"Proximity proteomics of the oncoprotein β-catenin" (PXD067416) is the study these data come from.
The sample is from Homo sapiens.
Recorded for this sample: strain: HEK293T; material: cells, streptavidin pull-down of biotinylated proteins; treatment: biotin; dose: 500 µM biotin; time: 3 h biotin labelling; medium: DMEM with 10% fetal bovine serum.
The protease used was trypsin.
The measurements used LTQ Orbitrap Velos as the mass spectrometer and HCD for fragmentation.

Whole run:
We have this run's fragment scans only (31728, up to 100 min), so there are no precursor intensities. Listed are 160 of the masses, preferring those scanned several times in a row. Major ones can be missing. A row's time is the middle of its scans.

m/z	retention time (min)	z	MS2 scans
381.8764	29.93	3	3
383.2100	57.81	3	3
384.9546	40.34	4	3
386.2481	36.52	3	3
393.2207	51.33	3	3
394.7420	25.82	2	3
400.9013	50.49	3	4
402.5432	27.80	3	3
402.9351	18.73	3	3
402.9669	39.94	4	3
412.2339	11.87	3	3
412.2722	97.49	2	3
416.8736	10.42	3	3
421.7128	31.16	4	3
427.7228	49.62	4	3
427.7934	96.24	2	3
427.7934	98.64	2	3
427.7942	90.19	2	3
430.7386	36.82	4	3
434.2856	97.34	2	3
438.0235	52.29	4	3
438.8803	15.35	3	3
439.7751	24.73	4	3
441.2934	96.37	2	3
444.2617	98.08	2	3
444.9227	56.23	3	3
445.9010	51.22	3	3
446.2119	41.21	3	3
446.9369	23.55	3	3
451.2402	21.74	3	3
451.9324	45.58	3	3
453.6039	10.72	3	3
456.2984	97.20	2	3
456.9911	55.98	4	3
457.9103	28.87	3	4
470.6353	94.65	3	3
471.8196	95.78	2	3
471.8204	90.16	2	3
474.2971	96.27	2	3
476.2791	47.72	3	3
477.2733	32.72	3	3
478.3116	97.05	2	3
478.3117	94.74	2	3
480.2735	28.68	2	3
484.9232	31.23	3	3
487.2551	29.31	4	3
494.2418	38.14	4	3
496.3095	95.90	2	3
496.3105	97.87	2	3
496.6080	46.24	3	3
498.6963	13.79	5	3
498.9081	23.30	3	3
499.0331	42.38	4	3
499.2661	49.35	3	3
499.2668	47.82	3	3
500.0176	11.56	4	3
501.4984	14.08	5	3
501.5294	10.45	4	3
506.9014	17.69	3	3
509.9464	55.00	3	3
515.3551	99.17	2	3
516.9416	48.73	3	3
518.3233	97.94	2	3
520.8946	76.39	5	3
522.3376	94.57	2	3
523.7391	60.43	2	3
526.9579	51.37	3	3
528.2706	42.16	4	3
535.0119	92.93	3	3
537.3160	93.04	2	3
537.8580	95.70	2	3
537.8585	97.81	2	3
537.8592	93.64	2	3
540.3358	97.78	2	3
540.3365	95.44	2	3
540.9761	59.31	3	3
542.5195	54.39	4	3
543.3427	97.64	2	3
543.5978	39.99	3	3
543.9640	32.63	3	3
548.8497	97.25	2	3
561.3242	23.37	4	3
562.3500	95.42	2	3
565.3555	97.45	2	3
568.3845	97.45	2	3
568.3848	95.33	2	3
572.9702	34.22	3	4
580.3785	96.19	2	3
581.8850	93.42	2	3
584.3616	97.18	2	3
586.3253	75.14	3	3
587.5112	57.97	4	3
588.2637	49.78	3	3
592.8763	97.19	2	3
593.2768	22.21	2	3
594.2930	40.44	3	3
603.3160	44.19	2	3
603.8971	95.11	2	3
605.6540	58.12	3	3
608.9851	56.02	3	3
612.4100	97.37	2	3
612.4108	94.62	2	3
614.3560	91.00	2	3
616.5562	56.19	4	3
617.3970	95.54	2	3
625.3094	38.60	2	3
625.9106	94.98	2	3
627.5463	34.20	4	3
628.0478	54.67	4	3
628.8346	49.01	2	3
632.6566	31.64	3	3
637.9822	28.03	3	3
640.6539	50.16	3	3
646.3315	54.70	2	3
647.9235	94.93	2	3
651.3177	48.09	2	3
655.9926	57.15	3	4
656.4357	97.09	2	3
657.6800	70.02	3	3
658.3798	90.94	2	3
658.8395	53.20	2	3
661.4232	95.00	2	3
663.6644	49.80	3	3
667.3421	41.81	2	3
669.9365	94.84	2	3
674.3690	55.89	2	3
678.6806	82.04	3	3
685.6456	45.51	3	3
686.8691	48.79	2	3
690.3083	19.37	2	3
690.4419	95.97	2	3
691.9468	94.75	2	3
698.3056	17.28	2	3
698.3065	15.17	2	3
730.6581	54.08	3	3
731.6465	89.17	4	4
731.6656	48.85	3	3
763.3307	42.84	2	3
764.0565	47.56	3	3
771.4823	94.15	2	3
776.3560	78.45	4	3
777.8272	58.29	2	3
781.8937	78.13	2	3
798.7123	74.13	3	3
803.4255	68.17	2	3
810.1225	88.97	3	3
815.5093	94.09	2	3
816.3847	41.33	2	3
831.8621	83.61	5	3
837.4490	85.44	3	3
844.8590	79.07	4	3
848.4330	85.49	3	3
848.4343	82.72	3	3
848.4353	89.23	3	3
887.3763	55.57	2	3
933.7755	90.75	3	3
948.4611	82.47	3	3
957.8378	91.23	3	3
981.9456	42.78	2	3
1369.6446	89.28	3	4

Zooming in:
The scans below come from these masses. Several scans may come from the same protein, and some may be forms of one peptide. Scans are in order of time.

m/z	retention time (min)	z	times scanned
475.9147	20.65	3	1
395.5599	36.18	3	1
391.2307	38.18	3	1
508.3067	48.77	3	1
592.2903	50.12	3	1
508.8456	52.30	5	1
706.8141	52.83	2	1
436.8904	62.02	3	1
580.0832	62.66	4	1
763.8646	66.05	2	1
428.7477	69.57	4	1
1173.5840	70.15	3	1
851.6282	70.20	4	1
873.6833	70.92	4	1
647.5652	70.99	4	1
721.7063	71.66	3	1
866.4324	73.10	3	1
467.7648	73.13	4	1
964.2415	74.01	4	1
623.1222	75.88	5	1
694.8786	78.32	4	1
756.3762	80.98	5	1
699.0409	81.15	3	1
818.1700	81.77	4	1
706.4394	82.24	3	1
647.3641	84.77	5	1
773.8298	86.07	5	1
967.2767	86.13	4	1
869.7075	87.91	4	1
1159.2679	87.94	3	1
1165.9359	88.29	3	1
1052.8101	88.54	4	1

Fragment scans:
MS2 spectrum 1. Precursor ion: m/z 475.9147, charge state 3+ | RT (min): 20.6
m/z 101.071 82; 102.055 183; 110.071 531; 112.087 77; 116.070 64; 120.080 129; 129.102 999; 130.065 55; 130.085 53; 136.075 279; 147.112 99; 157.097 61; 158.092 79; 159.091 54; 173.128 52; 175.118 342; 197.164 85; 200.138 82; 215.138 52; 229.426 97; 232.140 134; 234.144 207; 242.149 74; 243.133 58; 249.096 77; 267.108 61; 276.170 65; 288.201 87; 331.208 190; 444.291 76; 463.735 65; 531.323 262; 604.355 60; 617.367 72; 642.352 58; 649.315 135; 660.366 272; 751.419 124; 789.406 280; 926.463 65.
Fragment annotation:
y1: 175.118
y2: 232.140
y3: 331.208
y4: 444.291
y5: 531.323
y6: 660.366
y7: 789.406
y8: 926.463
y8²⁺: 463.735
y11²⁺: 649.315
y1-NH3: 158.092
y6-H2O: 642.352
int(VG-CO): 129.102
int(VG): 157.097
int(LE-CO): 215.138
int(LE): 243.133
int(EH-H2O): 249.096
int(EH): 267.108
imm. E: 102.055
imm. H: 110.071
imm. R-NH3: 112.087
Matches:
* KLEEHEESLVGR - 99%

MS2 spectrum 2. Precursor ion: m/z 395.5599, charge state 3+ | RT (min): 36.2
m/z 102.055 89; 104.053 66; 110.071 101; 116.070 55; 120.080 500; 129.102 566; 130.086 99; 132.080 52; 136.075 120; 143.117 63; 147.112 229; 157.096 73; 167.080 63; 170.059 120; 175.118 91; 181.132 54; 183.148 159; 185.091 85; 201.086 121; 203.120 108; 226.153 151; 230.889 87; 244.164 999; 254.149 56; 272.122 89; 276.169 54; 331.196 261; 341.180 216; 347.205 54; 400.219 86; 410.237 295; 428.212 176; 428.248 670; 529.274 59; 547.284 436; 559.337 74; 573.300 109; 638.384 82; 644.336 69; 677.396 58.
Fragment annotation:
y1: 147.112
y2: 244.164
y3: 331.196
y4: 428.248
y6: 638.384
b2: 276.169
b3: 347.205
b5: 547.284
b6: 644.336
y1-H2O: 129.102
y1-NH3: 130.086
y2-H2O: 226.153
y3-H2O²⁺: 157.096
y4-H2O: 410.237
b5-H2O: 529.274
int(PS-H2O): 167.080
int(PS): 185.091
int(AE): 201.086
int(AEA): 272.122
int(KAEA): 400.219
imm. E: 102.055
imm. F: 120.080
Matches:
* FKAEAPLPSPK - 99%

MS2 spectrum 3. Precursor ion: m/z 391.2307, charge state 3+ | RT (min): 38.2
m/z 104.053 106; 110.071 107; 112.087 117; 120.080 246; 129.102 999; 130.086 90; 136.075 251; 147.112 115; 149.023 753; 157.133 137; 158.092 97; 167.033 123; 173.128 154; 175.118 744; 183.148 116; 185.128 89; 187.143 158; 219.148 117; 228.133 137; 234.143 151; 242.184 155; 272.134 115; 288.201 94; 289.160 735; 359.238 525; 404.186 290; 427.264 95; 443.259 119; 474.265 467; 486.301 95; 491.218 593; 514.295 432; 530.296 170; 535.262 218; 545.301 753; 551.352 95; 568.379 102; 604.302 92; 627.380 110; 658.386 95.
Fragment annotation:
y1: 175.118
y2: 289.160
y3: 404.186
y4: 491.218
y5: 604.302
b2: 242.184
b5: 568.379
y1-NH3: 158.092
y2-NH3: 272.134
b5-NH3: 551.352
imm. R-NH3: 112.087
Matches:
* LKVINLSDNR - 98%

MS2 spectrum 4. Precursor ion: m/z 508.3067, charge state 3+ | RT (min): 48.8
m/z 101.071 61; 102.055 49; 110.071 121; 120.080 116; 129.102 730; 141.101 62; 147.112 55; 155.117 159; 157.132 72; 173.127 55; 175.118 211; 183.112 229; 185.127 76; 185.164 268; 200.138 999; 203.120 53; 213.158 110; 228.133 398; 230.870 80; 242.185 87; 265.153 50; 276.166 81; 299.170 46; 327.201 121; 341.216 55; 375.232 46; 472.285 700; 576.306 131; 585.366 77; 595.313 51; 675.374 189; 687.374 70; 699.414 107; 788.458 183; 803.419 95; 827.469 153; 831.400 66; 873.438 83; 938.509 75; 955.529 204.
Fragment annotation:
y1: 175.118
y2: 276.166
y3: 375.232
y4: 472.285
y5: 585.366
y6: 699.414
y7: 827.469
y8: 955.529
b2: 228.133
b3: 327.201
a2: 200.138
int(LV-CO): 185.164
int(LV): 213.158
int(LK): 242.185
imm. Q: 101.071
Matches:
* NLVLKQQNLPVTR - 99%

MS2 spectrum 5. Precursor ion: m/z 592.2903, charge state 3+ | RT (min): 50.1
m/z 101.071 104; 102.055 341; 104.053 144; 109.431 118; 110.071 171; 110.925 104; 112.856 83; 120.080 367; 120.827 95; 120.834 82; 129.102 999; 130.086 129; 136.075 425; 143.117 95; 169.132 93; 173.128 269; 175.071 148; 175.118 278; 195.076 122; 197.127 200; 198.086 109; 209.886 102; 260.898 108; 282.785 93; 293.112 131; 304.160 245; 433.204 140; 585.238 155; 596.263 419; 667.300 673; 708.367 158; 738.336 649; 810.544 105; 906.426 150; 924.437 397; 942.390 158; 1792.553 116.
Fragment annotation:
y1: 175.118
y2: 304.160
y3: 433.204
y4: 596.263
y5: 667.300
y6: 738.336
b6: 708.367
b8: 924.437
b8-H2O: 906.426
int(YE): 293.112
imm. E: 102.055
imm. H: 110.071
imm. Y: 136.075
Matches:
* KHEAIETDIAAYEER - 99%

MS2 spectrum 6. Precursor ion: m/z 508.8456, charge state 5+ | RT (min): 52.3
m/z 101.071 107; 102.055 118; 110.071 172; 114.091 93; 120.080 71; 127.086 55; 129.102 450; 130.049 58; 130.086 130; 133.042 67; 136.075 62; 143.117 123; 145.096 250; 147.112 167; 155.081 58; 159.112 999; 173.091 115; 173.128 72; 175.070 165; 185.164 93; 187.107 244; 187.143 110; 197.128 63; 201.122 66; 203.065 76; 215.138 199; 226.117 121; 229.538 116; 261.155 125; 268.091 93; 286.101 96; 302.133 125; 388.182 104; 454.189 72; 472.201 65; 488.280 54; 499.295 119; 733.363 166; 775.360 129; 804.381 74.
Fragment annotation:
y1: 147.112
y2: 261.155
y4: 488.280
b2: 187.107
b3: 302.133
y1-H2O: 129.102
y1-NH3: 130.086
b5-H2O: 472.201
a2: 159.112
imm. H: 110.071
Matches:
* SVDSTATADDTHKLDHINMNLNK - 90%

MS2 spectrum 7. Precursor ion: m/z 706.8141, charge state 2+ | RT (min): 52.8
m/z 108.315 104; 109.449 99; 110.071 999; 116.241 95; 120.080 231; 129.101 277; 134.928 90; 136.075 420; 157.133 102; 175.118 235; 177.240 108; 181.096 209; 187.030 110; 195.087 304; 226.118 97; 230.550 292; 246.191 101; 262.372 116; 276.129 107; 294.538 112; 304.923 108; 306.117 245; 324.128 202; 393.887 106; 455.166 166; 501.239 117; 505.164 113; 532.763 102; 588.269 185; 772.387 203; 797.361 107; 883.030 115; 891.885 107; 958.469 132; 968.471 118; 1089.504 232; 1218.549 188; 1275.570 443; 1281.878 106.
Fragment annotation:
y1: 175.118
y4: 501.239
y5: 588.269
y7: 772.387
y8: 958.469
y9: 1089.504
y10: 1218.549
y11: 1275.570
b2: 195.087
b3: 324.128
b4: 455.166
b3-H2O: 306.117
imm. H: 110.071
Matches:
* HGEMWAISPNDR - 90%

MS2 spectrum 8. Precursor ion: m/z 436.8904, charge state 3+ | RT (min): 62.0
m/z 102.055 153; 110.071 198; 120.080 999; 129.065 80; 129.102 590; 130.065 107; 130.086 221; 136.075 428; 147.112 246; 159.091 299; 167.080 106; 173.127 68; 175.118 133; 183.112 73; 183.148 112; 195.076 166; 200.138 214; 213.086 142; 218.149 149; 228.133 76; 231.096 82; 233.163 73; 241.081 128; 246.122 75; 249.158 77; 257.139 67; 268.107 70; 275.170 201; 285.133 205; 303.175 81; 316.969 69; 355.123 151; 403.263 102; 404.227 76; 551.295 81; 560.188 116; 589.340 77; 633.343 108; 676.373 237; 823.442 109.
Fragment annotation:
y1: 147.112
y2: 218.149
y3: 275.170
y4: 403.263
y5: 589.340
y6: 676.373
y7: 823.442
y1-H2O: 129.102
y1-NH3: 130.086
y2-H2O: 200.138
b2-H2O: 241.081
b3-H2O: 355.123
a1: 102.055
a2: 231.096
int(GA): 129.065
int(NL): 228.133
imm. F: 120.080
imm. W: 159.091
Matches:
* EENLFSWKGAK - 99%

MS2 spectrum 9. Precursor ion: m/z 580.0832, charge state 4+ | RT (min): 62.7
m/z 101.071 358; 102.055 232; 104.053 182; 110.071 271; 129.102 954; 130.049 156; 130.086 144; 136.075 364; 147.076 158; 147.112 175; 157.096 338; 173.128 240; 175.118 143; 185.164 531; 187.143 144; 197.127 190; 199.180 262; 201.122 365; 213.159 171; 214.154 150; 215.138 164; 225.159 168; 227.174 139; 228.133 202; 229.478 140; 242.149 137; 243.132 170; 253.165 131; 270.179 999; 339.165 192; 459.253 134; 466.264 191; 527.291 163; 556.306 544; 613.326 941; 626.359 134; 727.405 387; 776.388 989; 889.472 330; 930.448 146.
Fragment annotation:
y1: 147.112
y5: 527.291
y6: 626.359
y7: 727.405
b2: 213.159
y1-H2O: 129.102
y1-NH3: 130.086
y2-NH3: 201.122
a2: 185.164
int(GLG): 228.133
int(LGV): 270.179
imm. Q: 101.071
imm. M: 104.053
imm. H: 110.071
Matches:
* IVQGLGVMPPKAGQTITVATHAK - 60%

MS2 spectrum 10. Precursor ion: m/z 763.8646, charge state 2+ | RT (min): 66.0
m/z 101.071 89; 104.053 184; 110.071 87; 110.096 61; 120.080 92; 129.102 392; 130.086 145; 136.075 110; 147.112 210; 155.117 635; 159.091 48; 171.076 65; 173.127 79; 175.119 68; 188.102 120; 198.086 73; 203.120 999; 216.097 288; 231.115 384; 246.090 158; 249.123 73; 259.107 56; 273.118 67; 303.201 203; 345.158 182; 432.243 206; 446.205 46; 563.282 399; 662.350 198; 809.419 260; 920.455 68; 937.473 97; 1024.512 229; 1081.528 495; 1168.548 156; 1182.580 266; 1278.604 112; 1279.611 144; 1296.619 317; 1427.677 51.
Fragment annotation:
y1: 147.112
y3: 303.201
y4: 432.243
y5: 563.282
y6: 662.350
y7: 809.419
y8: 937.473
y9: 1024.512
y10: 1081.528
y11: 1182.580
y12: 1296.619
b2: 231.115
b3: 345.158
b4: 446.205
y1-H2O: 129.102
y1-NH3: 130.086
y8-NH3: 920.455
y12-H2O: 1278.604
a2: 203.120
int(NT-CO): 188.102
int(NT-H2O): 198.086
int(NT): 216.097
int(MN): 246.090
int(NTG): 273.118
imm. Q: 101.071
imm. M: 104.053
imm. F: 120.080
y12-H2O+i: 1279.611
Matches:
* VMNTGSQFVMEGVK - 99%

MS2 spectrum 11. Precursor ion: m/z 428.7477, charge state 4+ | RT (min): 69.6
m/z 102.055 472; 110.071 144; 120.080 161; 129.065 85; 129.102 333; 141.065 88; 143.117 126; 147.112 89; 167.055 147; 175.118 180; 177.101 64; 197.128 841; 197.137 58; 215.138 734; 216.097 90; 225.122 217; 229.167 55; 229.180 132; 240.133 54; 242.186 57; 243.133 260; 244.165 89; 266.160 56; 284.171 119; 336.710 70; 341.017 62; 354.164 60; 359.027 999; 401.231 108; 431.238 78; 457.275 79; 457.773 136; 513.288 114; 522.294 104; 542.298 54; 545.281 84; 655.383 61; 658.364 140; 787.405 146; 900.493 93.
Fragment annotation:
y1: 147.112
y2: 284.171
y3: 431.238
y4: 545.281
y5: 658.364
y6: 787.405
y7: 900.493
b2: 242.186
b4: 457.275
y1-H2O: 129.102
y2-H2O: 266.160
imm. E: 102.055
imm. H: 110.071
imm. F: 120.080
Matches:
* LKSQILELELNFHK - 99%

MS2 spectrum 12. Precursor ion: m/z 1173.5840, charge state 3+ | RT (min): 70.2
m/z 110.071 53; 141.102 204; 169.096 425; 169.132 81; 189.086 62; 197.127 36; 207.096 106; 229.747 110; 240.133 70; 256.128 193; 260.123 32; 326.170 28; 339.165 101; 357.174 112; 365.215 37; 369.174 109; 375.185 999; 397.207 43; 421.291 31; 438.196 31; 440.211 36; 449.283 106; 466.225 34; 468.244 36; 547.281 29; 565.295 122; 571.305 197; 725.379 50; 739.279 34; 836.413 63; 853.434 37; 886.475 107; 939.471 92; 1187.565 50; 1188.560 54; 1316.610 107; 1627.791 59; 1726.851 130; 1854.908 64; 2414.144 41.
Fragment annotation:
y2: 207.096
y4: 375.185
y6: 571.305
y10: 939.471
b4: 449.283
b8: 886.475
b11: 1187.565
b12: 1316.610
b15: 1627.791
b16: 1726.851
b17: 1854.908
y2-H2O: 189.086
y3-H2O: 260.123
y4-H2O: 357.174
a4: 421.291
int(AP-CO): 141.102
int(AP): 169.096
int(PV-CO): 169.132
int(PV): 197.127
int(AAP): 240.133
int(PAS): 256.128
int(EPV): 326.170
int(PVPA): 365.215
int(EAAP): 369.174
int(PVEA): 397.207
int(PPQD): 438.196
int(PAAEP): 466.225
int(PVEAA): 468.244
int(PVEAAP): 565.295
imm. H: 110.071
b11+i: 1188.560
Matches:
* VLVHPPQDGEDEPTLVQKEPVEAAPAAEPVPAST via the M+1 peak - 85%

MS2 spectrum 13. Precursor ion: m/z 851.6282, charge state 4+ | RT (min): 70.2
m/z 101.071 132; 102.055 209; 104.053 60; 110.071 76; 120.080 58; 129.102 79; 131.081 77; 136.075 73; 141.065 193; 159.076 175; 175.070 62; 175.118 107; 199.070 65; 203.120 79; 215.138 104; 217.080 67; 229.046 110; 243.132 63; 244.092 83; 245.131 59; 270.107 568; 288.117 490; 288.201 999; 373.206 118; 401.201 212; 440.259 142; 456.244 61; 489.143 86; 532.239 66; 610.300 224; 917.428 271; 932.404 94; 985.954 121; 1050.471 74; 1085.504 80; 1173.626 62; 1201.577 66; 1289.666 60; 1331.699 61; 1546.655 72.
Fragment annotation:
y1: 175.118
y4: 440.259
y12: 1173.626
y14: 1331.699
a2: 175.070
imm. Q: 101.071
imm. E: 102.055
imm. H: 110.071
imm. F: 120.080
Matches:
* DSQDASAEQSDHDDEVASLASASGGFGTKVPAPR via the M+1 peak - 40%
* DSQ(+0.98)DASAEQSDHDDEVASLASASGGFGTKVPAPR - 10%
* DSQDASAEQ(+0.98)SDHDDEVASLASASGGFGTKVPAPR - 10%

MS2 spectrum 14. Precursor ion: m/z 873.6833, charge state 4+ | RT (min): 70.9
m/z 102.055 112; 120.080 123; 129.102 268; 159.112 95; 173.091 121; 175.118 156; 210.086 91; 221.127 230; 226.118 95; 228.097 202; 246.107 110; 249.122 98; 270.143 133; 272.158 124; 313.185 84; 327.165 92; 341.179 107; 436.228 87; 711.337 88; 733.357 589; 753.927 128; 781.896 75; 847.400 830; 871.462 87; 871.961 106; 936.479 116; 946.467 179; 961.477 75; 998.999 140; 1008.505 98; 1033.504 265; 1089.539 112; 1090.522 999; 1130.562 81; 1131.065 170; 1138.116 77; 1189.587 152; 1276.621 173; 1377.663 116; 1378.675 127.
Fragment annotation:
y1: 175.118
y3: 436.228
y6: 733.357
y7: 847.400
y8: 946.467
y9: 1033.504
y10: 1090.522
y11: 1189.587
y12: 1276.621
y13: 1377.663
b17²⁺: 871.961
b18²⁺: 936.479
b20²⁺: 1008.505
int(SLA): 272.158
imm. E: 102.055
imm. F: 120.080
y13+i: 1378.675
Matches:
* KLKTEQ(+0.98)GGAHFSVSSLAEGSVTSVGSVNPAENFR - 50%
* KLKTEQGGAHFSVSSLAEGSVTSVGSVNPAENFR via the M+1 peak - 20%
The extra dalton could be deamidation or an isotope peak.

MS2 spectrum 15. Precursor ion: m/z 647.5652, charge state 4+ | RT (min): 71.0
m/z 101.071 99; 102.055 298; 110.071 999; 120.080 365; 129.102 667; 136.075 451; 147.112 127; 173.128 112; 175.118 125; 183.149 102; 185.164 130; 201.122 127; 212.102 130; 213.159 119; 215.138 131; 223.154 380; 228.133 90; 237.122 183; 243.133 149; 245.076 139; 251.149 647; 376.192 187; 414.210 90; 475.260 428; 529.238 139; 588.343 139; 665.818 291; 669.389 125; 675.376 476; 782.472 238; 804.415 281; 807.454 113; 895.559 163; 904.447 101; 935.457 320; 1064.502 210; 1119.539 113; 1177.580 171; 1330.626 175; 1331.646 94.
Fragment annotation:
y1: 175.118
y3: 376.192
y4: 475.260
y5: 588.343
y6: 675.376
y7: 804.415
y8: 935.457
y9: 1064.502
y10: 1177.580
b2: 251.149
b3: 414.210
b4: 529.238
a2: 223.154
int(SL-CO): 173.128
int(LV-CO): 185.164
int(SL): 201.122
int(LV): 213.159
int(LE-CO): 215.138
int(LE): 243.133
imm. E: 102.055
imm. H: 110.071
imm. Y: 136.075
Matches:
* HLYDTGETKDIHLEMESLVNSR - 99%

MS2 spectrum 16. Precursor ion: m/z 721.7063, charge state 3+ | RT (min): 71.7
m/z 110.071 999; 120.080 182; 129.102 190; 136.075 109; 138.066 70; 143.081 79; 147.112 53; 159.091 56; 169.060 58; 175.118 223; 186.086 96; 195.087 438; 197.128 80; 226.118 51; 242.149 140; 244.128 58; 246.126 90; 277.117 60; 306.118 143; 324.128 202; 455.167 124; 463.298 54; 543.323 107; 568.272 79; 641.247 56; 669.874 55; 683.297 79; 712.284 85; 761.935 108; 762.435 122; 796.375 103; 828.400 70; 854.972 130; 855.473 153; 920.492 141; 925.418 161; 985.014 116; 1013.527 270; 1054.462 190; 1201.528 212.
Relative to scan 7, this peptide measures about 750.48 Da heavier. Shared peaks include scan 7's b2, b3, b4 and y1.
Fragment annotation:
y1: 175.118
y5: 543.323
y8²⁺: 463.298
y12²⁺: 669.874
y14²⁺: 761.935
y15²⁺: 854.972
y16²⁺: 920.492
y17²⁺: 985.014
y18²⁺: 1013.527
b2: 195.087
b3: 324.128
b4: 455.167
b5: 641.247
b6: 712.284
b3-H2O: 306.118
imm. H: 110.071
imm. W: 159.091
y14²⁺+i: 762.435
y15²⁺+i: 855.473
Matches:
* HGEMWAISPNDRLIPAVTR - 99%

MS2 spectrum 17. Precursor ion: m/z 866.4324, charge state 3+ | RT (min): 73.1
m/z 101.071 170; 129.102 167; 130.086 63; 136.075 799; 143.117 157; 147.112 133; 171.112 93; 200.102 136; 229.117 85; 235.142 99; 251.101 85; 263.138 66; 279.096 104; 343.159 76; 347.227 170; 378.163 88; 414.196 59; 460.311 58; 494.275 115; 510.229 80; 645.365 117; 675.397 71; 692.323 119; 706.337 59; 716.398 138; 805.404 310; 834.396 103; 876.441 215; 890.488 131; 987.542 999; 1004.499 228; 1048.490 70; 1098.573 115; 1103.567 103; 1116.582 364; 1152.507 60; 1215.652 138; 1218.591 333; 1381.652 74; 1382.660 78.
Fragment annotation:
y1: 147.112
y3: 347.227
y4: 460.311
y6: 675.397
y8: 890.488
y9: 987.542
y9²⁺: 494.275
y10: 1116.582
y11: 1215.652
b2: 171.112
b6: 692.323
b7: 805.404
b8: 876.441
b9: 1004.499
b10: 1103.567
b11: 1218.591
b12: 1381.652
y1-H2O: 129.102
y1-NH3: 130.086
y10-H2O: 1098.573
a2: 143.117
int(AQ): 200.102
int(DI): 229.117
int(YV-CO): 235.142
int(DY-CO): 251.101
int(YV): 263.138
int(DY): 279.096
int(QVD): 343.159
int(VDY): 378.163
int(AQVD): 414.196
imm. Q: 101.071
imm. Y: 136.075
b12+i: 1382.660
Matches:
* GIYKDDIAQVDYVEPSQNTISLK via the M+1 peak - 90%

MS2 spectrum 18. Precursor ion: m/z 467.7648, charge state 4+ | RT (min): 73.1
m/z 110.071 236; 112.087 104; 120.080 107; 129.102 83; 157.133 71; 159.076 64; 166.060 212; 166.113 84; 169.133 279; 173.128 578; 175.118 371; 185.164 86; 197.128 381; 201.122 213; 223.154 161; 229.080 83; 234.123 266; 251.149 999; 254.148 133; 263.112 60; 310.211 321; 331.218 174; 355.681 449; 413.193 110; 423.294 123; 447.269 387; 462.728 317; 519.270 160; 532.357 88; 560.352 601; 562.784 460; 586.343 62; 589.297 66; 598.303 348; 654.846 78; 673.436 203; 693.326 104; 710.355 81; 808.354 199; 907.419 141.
Fragment annotation:
y1: 175.118
y2: 331.218
y2²⁺: 166.113
y5: 710.355
y5²⁺: 355.681
y6²⁺: 413.193
y7²⁺: 462.728
y8²⁺: 519.270
y9²⁺: 562.784
y10²⁺: 598.303
y11²⁺: 654.846
b2: 251.149
b4: 447.269
b5: 560.352
b6: 673.436
y5-NH3: 693.326
y6-NH3: 808.354
y7-NH3: 907.419
y10-H2O²⁺: 589.297
a2: 223.154
a5: 532.357
int(AS): 159.076
int(PV-CO): 169.133
int(SI-CO): 173.128
int(PV): 197.128
int(SI): 201.122
int(PVI): 310.211
int(PVIL): 423.294
imm. H: 110.071
imm. R-NH3: 112.087
Matches:
* LHPVILASIVDSYERR - 99%

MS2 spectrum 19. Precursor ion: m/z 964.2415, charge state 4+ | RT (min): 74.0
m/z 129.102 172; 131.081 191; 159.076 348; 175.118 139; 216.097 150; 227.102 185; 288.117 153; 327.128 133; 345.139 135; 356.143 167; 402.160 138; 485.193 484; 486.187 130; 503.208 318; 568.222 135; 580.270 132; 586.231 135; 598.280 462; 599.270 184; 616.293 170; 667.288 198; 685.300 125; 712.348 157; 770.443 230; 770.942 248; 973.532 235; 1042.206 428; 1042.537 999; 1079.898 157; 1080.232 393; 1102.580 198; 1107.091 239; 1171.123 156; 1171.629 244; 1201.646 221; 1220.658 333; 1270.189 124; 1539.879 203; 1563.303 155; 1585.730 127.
Fragment annotation:
y1: 175.118
y9: 973.532
y10: 1102.580
y11: 1201.646
y14: 1539.879
y14²⁺: 770.443
y21²⁺: 1107.091
y22²⁺: 1171.123
y23²⁺: 1220.658
y24²⁺: 1270.189
y29³⁺: 1042.206
y30³⁺: 1079.898
b2: 159.076
b3: 288.117
b4: 402.160
b5: 503.208
b6: 616.293
b5-H2O: 485.193
b6-H2O: 598.280
b6-NH3: 599.270
b7-NH3: 712.348
a2: 131.081
int(NT): 216.097
int(PE): 227.102
int(ENT-H2O): 327.128
int(ENT): 345.139
int(PEE): 356.143
int(PEEET): 586.231
int(PEEETV): 685.300
y14²⁺+i: 770.942
y29³⁺+i: 1042.537
y30³⁺+i: 1080.232
y22²⁺+i: 1171.629
Matches:
* SAENTILPEEETVVQNTSAGKDPLKVENSQVTVAVR via the M+1 peak - 80%

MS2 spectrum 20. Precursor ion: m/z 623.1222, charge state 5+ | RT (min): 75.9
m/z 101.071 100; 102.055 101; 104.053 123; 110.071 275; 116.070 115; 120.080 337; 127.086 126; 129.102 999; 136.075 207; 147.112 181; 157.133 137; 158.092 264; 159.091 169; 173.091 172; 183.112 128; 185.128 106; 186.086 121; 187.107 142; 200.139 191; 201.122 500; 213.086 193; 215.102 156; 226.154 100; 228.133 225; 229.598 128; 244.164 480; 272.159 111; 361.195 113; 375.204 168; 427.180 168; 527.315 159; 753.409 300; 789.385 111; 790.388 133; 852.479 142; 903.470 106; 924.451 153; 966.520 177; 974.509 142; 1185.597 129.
Fragment annotation:
y1: 147.112
y2: 244.164
y3: 375.204
y10: 1185.597
y16²⁺: 924.451
b2: 215.102
b5: 527.315
b7: 753.409
b8: 852.479
b9: 966.520
y1-H2O: 129.102
y2-H2O: 226.154
a2: 187.107
int(PDVD): 427.180
imm. E: 102.055
imm. M: 104.053
imm. H: 110.071
imm. W: 159.091
Matches:
* VDIKAPEVNLNAPDVDVHGPDWNLKMPK - 90%

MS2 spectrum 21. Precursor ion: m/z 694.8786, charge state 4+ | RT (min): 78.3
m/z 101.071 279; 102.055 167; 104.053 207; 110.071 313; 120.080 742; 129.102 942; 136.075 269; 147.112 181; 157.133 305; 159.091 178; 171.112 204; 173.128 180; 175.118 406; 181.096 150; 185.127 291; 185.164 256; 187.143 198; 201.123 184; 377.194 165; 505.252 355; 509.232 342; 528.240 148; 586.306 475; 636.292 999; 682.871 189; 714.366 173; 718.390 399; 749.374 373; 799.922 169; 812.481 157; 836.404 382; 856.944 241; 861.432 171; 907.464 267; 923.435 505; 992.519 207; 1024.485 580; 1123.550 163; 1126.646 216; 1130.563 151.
Fragment annotation:
y1: 175.118
y3: 377.194
y4: 505.252
y5: 636.292
y6: 749.374
y7: 836.404
y8: 923.435
y9: 1024.485
y10: 1123.550
b8: 812.481
a2: 185.164
int(AL-CO): 157.133
int(VA): 171.112
int(VT-CO): 173.128
int(AL): 185.127
int(VT): 201.123
imm. Q: 101.071
imm. E: 102.055
imm. M: 104.053
Matches:
* IVKGEVSVALKEQQAAVTSSIMQAMR via the M+2 peak - 85%

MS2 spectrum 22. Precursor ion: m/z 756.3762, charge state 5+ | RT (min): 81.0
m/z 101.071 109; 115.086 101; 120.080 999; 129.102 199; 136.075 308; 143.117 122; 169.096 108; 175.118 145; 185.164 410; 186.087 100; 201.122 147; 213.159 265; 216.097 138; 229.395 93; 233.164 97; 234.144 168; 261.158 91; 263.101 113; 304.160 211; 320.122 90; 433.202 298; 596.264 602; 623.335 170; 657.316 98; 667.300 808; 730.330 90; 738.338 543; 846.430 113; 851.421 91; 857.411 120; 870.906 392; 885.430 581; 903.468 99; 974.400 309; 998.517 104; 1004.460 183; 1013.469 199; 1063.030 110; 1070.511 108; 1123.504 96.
Compared with scan 5, the neutral mass is about 2003.00 Da heavier. Shared peaks include that scan's y1, y2, y3, y4, y5 and y6.
Fragment annotation:
y1: 175.118
y2: 304.160
y3: 433.202
y4: 596.264
y5: 667.300
y6: 738.338
y7: 851.421
b2: 213.159
b6: 657.316
b10: 1123.504
a2: 185.164
int(PA): 169.096
int(SQ): 216.097
int(FD): 263.101
int(GFD): 320.122
imm. Q: 101.071
imm. F: 120.080
imm. Y: 136.075
Matches:
* LVSQDNFGFDLPAVEAATKKHEAIETDIAAYEER - 90%

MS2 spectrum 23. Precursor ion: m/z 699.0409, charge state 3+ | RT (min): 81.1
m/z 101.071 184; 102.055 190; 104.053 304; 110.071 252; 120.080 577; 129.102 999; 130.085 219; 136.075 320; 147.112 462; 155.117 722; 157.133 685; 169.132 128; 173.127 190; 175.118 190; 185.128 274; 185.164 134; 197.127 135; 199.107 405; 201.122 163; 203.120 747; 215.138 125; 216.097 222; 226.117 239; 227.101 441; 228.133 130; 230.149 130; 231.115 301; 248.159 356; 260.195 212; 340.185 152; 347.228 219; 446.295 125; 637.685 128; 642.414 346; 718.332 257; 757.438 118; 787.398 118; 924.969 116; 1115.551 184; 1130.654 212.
Fragment annotation:
y1: 147.112
y2: 260.195
y10: 1130.654
b2: 231.115
y1-H2O: 129.102
y1-NH3: 130.085
a2: 203.120
imm. Q: 101.071
imm. E: 102.055
imm. M: 104.053
imm. F: 120.080
Matches:
* VMNTGSQFVMEGVKNLVLK via the M+1 peak - 85%

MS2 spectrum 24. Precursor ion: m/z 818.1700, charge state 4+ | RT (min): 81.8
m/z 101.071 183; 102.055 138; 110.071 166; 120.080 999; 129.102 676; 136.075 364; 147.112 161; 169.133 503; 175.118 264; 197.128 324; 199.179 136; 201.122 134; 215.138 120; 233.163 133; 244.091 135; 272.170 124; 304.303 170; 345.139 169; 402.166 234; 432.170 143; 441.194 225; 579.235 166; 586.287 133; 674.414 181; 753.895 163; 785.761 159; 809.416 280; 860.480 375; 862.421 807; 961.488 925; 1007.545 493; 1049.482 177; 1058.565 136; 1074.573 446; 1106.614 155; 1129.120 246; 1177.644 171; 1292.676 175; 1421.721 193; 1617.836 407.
Fragment annotation:
y1: 147.112
y6: 674.414
y8: 860.480
y9: 1007.545
y10: 1106.614
y11: 1177.644
y12: 1292.676
y13: 1421.721
y15: 1617.836
y15²⁺: 809.416
b9: 862.421
b10: 961.488
b11: 1074.573
y1-H2O: 129.102
int(PV-CO): 169.133
int(PV): 197.128
int(SI): 201.122
int(QD): 244.091
int(TQD): 345.139
int(STQD): 432.170
int(DPVE): 441.194
imm. Q: 101.071
imm. E: 102.055
imm. F: 120.080
Matches:
* KSSTGSISNVLFSTQDPVEDAVFGEATNLKK - 90%

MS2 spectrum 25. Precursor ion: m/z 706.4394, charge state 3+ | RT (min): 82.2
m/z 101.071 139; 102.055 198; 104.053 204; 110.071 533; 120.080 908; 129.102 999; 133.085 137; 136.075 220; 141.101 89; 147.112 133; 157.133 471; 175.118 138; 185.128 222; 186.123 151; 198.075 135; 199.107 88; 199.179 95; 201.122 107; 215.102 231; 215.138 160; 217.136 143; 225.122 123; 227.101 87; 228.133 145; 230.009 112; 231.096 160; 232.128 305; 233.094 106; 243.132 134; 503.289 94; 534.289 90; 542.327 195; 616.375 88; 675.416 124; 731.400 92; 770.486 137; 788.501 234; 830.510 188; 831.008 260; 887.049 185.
Fragment annotation:
y2: 232.128
b6: 675.416
b7: 788.501
b15²⁺: 830.510
b16²⁺: 887.049
y2-NH3: 215.102
b7-H2O: 770.486
int(PPPLE): 534.289
imm. E: 102.055
imm. F: 120.080
b15²⁺+i: 831.008
Matches:
* KFTLGKIPLKPPPLELLNV - 90%

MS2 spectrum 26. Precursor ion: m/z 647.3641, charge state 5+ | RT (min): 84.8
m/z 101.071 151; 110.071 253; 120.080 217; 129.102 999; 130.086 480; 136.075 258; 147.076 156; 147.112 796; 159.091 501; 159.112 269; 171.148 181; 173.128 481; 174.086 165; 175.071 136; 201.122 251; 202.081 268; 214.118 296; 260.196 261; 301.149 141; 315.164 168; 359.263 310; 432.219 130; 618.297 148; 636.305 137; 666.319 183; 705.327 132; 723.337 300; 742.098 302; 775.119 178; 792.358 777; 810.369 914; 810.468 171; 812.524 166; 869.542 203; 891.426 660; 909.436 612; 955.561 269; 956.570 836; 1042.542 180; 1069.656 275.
Fragment annotation:
y1: 147.112
y2: 260.196
y3: 359.263
y7: 812.524
y8: 869.542
y9: 956.570
y10: 1069.656
y18²⁺: 955.561
y21³⁺: 742.098
y22³⁺: 775.119
b2: 175.071
b7: 666.319
b8: 723.337
b9: 810.369
b10: 909.436
y1-H2O: 129.102
y1-NH3: 130.086
b9-H2O: 792.358
b10-H2O: 891.426
a2: 147.076
int(SL-CO): 173.128
int(NS-CO): 174.086
int(SL): 201.122
int(NS): 202.081
int(VN): 214.118
int(VNS): 301.149
int(NSL): 315.164
imm. H: 110.071
Matches:
* SSPHGSLGSVVNSLSGLKLDNILSGPKIDVLK via the M+1 peak - 70%
* SSPHGSLGSVVN(+0.98)SLSGLKLDNILSGPKIDVLK - 15%
The extra dalton could be deamidation or an isotope peak.

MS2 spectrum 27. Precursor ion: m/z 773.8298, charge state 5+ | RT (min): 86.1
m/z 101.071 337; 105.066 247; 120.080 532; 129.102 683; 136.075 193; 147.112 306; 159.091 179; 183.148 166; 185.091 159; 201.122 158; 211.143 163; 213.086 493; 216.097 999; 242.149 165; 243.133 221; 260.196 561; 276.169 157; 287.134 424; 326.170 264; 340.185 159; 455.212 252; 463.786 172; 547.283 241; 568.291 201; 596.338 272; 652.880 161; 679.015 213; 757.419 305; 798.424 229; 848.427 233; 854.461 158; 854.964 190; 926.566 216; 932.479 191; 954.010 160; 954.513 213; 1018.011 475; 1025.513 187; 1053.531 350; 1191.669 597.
Relative to scan 2, this peptide measures about 2680.45 Da heavier. Recurring here: that scan's b2, b5 and y1.
Fragment annotation:
y1: 147.112
y2: 260.196
y11: 1191.669
y11²⁺: 596.338
y12²⁺: 652.880
b2: 276.169
b5: 547.283
b7: 757.419
b18²⁺: 954.010
y1-H2O: 129.102
int(PDL): 326.170
int(PDLE): 455.212
int(PDLEL): 568.291
imm. Q: 101.071
imm. F: 120.080
b18²⁺+i: 954.513
Matches:
* FKAEAPLPSPKLEGELQAPDLELSLPAIHVEGLDIK - 90%

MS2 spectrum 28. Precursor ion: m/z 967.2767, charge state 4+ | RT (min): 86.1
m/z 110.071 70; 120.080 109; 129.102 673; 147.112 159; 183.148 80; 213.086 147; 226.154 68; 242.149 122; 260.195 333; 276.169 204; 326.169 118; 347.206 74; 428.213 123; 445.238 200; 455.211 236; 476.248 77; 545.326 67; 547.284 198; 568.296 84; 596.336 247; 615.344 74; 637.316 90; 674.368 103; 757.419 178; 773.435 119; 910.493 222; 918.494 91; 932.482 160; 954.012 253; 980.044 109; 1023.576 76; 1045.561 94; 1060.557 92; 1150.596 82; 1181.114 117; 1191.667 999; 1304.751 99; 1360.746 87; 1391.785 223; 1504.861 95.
Fragment annotation:
y1: 147.112
y2: 260.195
y5: 545.326
y6: 674.368
y7: 773.435
y8: 910.493
y9: 1023.576
y11: 1191.667
y11²⁺: 596.336
y12: 1304.751
y13: 1391.785
y14: 1504.861
y18²⁺: 980.044
b2: 276.169
b3: 347.206
b4: 476.248
b5: 547.284
b7: 757.419
b17²⁺: 918.494
b18²⁺: 954.012
b22²⁺: 1181.114
y1-H2O: 129.102
int(PD): 213.086
int(PK): 226.154
int(LQ): 242.149
int(PDL): 326.169
int(GELQ): 428.213
int(PDLE): 455.211
int(PDLEL): 568.296
imm. H: 110.071
imm. F: 120.080
Matches:
* FKAEAPLPSPKLEGELQAPDLELSLPAIHVEGLDIK via the M+1 peak - 99%

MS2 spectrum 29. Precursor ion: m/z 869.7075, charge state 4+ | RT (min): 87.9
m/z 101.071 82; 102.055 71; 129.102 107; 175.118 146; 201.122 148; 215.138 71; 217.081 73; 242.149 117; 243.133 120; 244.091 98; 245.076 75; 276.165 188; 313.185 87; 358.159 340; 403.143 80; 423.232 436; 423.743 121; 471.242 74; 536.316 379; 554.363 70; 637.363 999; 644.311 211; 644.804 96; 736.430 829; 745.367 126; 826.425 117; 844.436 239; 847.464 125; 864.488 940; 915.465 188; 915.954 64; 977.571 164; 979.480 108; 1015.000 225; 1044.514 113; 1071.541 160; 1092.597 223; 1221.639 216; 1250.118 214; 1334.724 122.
Fragment annotation:
y1: 175.118
y2: 276.165
y3: 423.232
y4: 536.316
y5: 637.363
y6: 736.430
y7: 864.488
y8: 977.571
y9: 1092.597
y10: 1221.639
y11: 1334.724
b2: 217.081
b4: 403.143
b7: 745.367
b8: 844.436
b9: 915.465
b10: 1044.514
b18²⁺: 979.480
b19²⁺: 1015.000
b20²⁺: 1071.541
b23²⁺: 1250.118
y7-NH3: 847.464
y7-H2O²⁺: 423.743
b8-H2O: 826.425
int(TV): 201.122
int(LT): 215.138
int(LQ): 242.149
int(LE): 243.133
int(EN): 244.091
int(ED): 245.076
int(LQA): 313.185
int(LED): 358.159
int(ILED): 471.242
imm. Q: 101.071
imm. E: 102.055
Matches:
* DTGEKLTVAENEAETKLQAILEDIQVTLFTR - 99%

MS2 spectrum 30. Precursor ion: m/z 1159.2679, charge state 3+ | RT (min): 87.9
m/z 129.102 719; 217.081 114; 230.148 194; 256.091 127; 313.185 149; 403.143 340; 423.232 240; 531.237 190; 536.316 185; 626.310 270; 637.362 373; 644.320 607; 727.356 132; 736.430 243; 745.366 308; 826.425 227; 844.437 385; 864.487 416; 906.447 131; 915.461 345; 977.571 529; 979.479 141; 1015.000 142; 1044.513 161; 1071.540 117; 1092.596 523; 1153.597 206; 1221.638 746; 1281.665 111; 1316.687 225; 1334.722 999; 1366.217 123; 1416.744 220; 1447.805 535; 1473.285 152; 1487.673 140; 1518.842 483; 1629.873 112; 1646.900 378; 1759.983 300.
Same neutral mass as scan 29, at another charge and at about the same time. The peaks in common include scan 29's y4, y5, y6, y7, y8, y9, y10 and y11.
Fragment annotation:
y3: 423.232
y4: 536.316
y5: 637.362
y6: 736.430
y7: 864.487
y8: 977.571
y9: 1092.596
y10: 1221.638
y11: 1334.722
y12: 1447.805
y13: 1518.842
y14: 1646.900
y15: 1759.983
y23²⁺: 1316.687
y24²⁺: 1366.217
y25²⁺: 1416.744
y26²⁺: 1473.285
b2: 217.081
b4: 403.143
b5: 531.237
b6: 644.320
b7: 745.366
b8: 844.437
b10: 1044.513
b14: 1487.673
b18²⁺: 979.479
b19²⁺: 1015.000
b20²⁺: 1071.540
y14-NH3: 1629.873
b3-H2O: 256.091
b6-H2O: 626.310
b7-H2O: 727.356
b8-H2O: 826.425
b17-H2O²⁺: 906.447
precursor-NH3³⁺: 1153.597
int(TK): 230.148
int(LQA): 313.185
Matches:
* DTGEKLTVAENEAETKLQAILEDIQVTLFTR - 99%

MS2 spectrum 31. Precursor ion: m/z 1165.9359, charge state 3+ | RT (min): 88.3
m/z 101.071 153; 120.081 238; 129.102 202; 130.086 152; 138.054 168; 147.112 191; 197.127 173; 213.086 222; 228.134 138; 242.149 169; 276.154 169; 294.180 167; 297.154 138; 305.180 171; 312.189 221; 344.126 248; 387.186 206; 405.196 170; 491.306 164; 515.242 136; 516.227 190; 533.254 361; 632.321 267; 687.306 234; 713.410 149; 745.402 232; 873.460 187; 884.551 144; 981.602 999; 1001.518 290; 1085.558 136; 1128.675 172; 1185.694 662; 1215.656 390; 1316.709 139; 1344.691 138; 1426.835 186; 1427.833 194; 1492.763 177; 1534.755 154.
Fragment annotation:
y1: 147.112
y2: 276.154
y3: 405.196
y4: 533.254
y5: 632.321
y6: 745.402
y7: 873.460
y8: 1001.518
y11: 1344.691
b11: 1215.656
b12: 1316.709
y1-H2O: 129.102
y1-NH3: 130.086
y3-H2O: 387.186
y4-H2O: 515.242
y4-NH3: 516.227
y26-H2O²⁺: 1492.763
b10-NH3: 1085.558
a1: 101.071
int(PD): 213.086
int(NL): 228.134
int(LQ): 242.149
int(LTP-H2O): 294.180
int(LTP): 312.189
int(PDM): 344.126
int(PDMITE): 687.306
imm. F: 120.081
Matches:
* QYSLLQAANLLTPDMITEFETLQQLVQEEK via the M+2 peak - 85%

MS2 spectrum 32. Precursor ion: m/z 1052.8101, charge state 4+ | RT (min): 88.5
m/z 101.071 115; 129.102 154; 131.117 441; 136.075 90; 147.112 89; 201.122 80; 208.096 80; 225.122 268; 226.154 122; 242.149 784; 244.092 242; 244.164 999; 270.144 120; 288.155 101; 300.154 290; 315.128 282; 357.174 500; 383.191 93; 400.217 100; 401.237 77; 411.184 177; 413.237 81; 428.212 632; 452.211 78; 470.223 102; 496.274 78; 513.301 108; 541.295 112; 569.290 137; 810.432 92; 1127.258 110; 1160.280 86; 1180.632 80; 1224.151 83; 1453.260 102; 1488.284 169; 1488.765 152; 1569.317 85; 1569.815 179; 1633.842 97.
Fragment annotation:
y1: 147.112
y2: 244.164
y22²⁺: 1180.632
y23²⁺: 1224.151
y29²⁺: 1569.317
b2: 242.149
b3: 357.174
b4: 428.212
b5: 541.295
y1-H2O: 129.102
y2-H2O: 226.154
b2-NH3: 225.122
b4-NH3: 411.184
b8-H2O: 810.432
a4: 400.217
a5: 513.301
int(LS): 201.122
int(QD): 244.092
int(STV-H2O): 270.144
int(STV): 288.155
int(DAL): 300.154
int(QDA): 315.128
int(LSTV): 401.237
imm. Q: 101.071
imm. Y: 136.075
y29²⁺+i: 1569.815
Matches:
* IQDALSTVLQYAEDVLSGKVSADNTVGRFLMSLVNQVPK via the M+2 peak - 40%
* IQDALSTVLQYAEDVLSGKVSADNTVGRFLMSLVN(+0.98)QVPK via the M+1 peak - 10%
The extra dalton could be deamidation or an isotope peak.

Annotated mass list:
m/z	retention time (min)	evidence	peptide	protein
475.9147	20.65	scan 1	KLEEHEESLVGR	GOLGB1
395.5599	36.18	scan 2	FKAEAPLPSPK	AHNAK
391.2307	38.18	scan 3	LKVINLSDNR	ERBIN
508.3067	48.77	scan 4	NLVLKQQNLPVTR	SCFD1
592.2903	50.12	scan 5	KHEAIETDIAAYEER	SPTBN1
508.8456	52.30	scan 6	SVDSTATADDTHKLDHINMNLNK	ERBIN
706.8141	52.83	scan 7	HGEMWAISPNDR	ERBIN
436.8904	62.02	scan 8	EENLFSWKGAK	COIL
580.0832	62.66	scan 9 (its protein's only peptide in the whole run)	IVQGLGVMPPKAGQTITVATHAK (uncertain)	NFRKB, if the peptide is right (rests on one peptide)
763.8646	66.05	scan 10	VMNTGSQFVMEGVK	SCFD1
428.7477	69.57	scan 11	LKSQILELELNFHK	GOLGB1
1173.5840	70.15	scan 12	VLVHPPQDGEDEPTLVQKEPVEAAPAAEPVPAST via the M+1 peak	CLPP
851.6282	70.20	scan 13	DSQDASAEQSDHDDEVASLASASGGFGTKVPAPR via the M+1 peak (only a guess)	EDC4, if the peptide is right
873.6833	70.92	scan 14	KLKTEQ(+0.98)GGAHFSVSSLAEGSVTSVGSVNPAENFR (uncertain)	XRCC5, if the peptide is right
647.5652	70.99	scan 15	HLYDTGETKDIHLEMESLVNSR	MICAL3
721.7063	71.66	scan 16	HGEMWAISPNDRLIPAVTR	ERBIN
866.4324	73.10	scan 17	GIYKDDIAQVDYVEPSQNTISLK via the M+1 peak	SUPT5H
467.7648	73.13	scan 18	LHPVILASIVDSYERR	EIF3F
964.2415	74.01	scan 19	SAENTILPEEETVVQNTSAGKDPLKVENSQVTVAVR via the M+1 peak (uncertain)	KIF14, if the peptide is right
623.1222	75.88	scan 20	VDIKAPEVNLNAPDVDVHGPDWNLKMPK	AHNAK
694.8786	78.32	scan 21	IVKGEVSVALKEQQAAVTSSIMQAMR via the M+2 peak	EDC4
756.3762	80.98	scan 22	LVSQDNFGFDLPAVEAATKKHEAIETDIAAYEER	SPTBN1
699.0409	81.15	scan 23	VMNTGSQFVMEGVKNLVLK via the M+1 peak	SCFD1
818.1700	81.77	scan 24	KSSTGSISNVLFSTQDPVEDAVFGEATNLKK	DENND4C
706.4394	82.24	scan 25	KFTLGKIPLKPPPLELLNV	NUP42
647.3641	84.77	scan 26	SSPHGSLGSVVNSLSGLKLDNILSGPKIDVLK via the M+1 peak (uncertain)	DENND4C
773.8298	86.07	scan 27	FKAEAPLPSPKLEGELQAPDLELSLPAIHVEGLDIK	AHNAK
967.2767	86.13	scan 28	FKAEAPLPSPKLEGELQAPDLELSLPAIHVEGLDIK via the M+1 peak	AHNAK
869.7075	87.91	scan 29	DTGEKLTVAENEAETKLQAILEDIQVTLFTR	EPRS1
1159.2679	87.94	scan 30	DTGEKLTVAENEAETKLQAILEDIQVTLFTR	EPRS1
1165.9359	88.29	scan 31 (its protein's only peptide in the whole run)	QYSLLQAANLLTPDMITEFETLQQLVQEEK via the M+2 peak	KIF18B (rests on one peptide)
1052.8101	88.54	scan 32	IQDALSTVLQYAEDVLSGKVSADNTVGRFLMSLVNQVPK via the M+2 peak (only a guess)	EIF3F, if the peptide is right

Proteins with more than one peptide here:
- Scans 1 and 11: 2 peptides of Golgin subfamily B member 1 (GOLGB1, Q14789). These scans cover residues 260-271 and 689-702 of its 3259 residues.
- Scans 2, 20, 27 and 28: 3 peptides of Neuroblast differentiation-associated protein AHNAK (AHNAK, Q09666). These scans cover residues 3449-3476 and 5102-5137 of its 5890 residues.
- Scans 3, 6, 7 and 16: 4 peptides of Erbin (ERBIN, Q96RT1). These scans cover residues 370-379, 747-769 and 1053-1071 of its 1412 residues.
- Scans 4, 10 and 23: 3 peptides of Sec1 family domain-containing protein 1 (SCFD1, Q8WVM8). These scans cover residues 523-549 of its 642 residues.
- Scans 5 and 22: 2 peptides of Spectrin beta chain, non-erythrocytic 1 (SPTBN1, Q01082). These scans cover residues 444-477 of its 2364 residues.
- Scans 24 and 26: 2 peptides of DENN domain-containing protein 4C (DENND4C, Q5VZ89). These scans cover residues 998-1028 and 1332-1363 of its 1909 residues.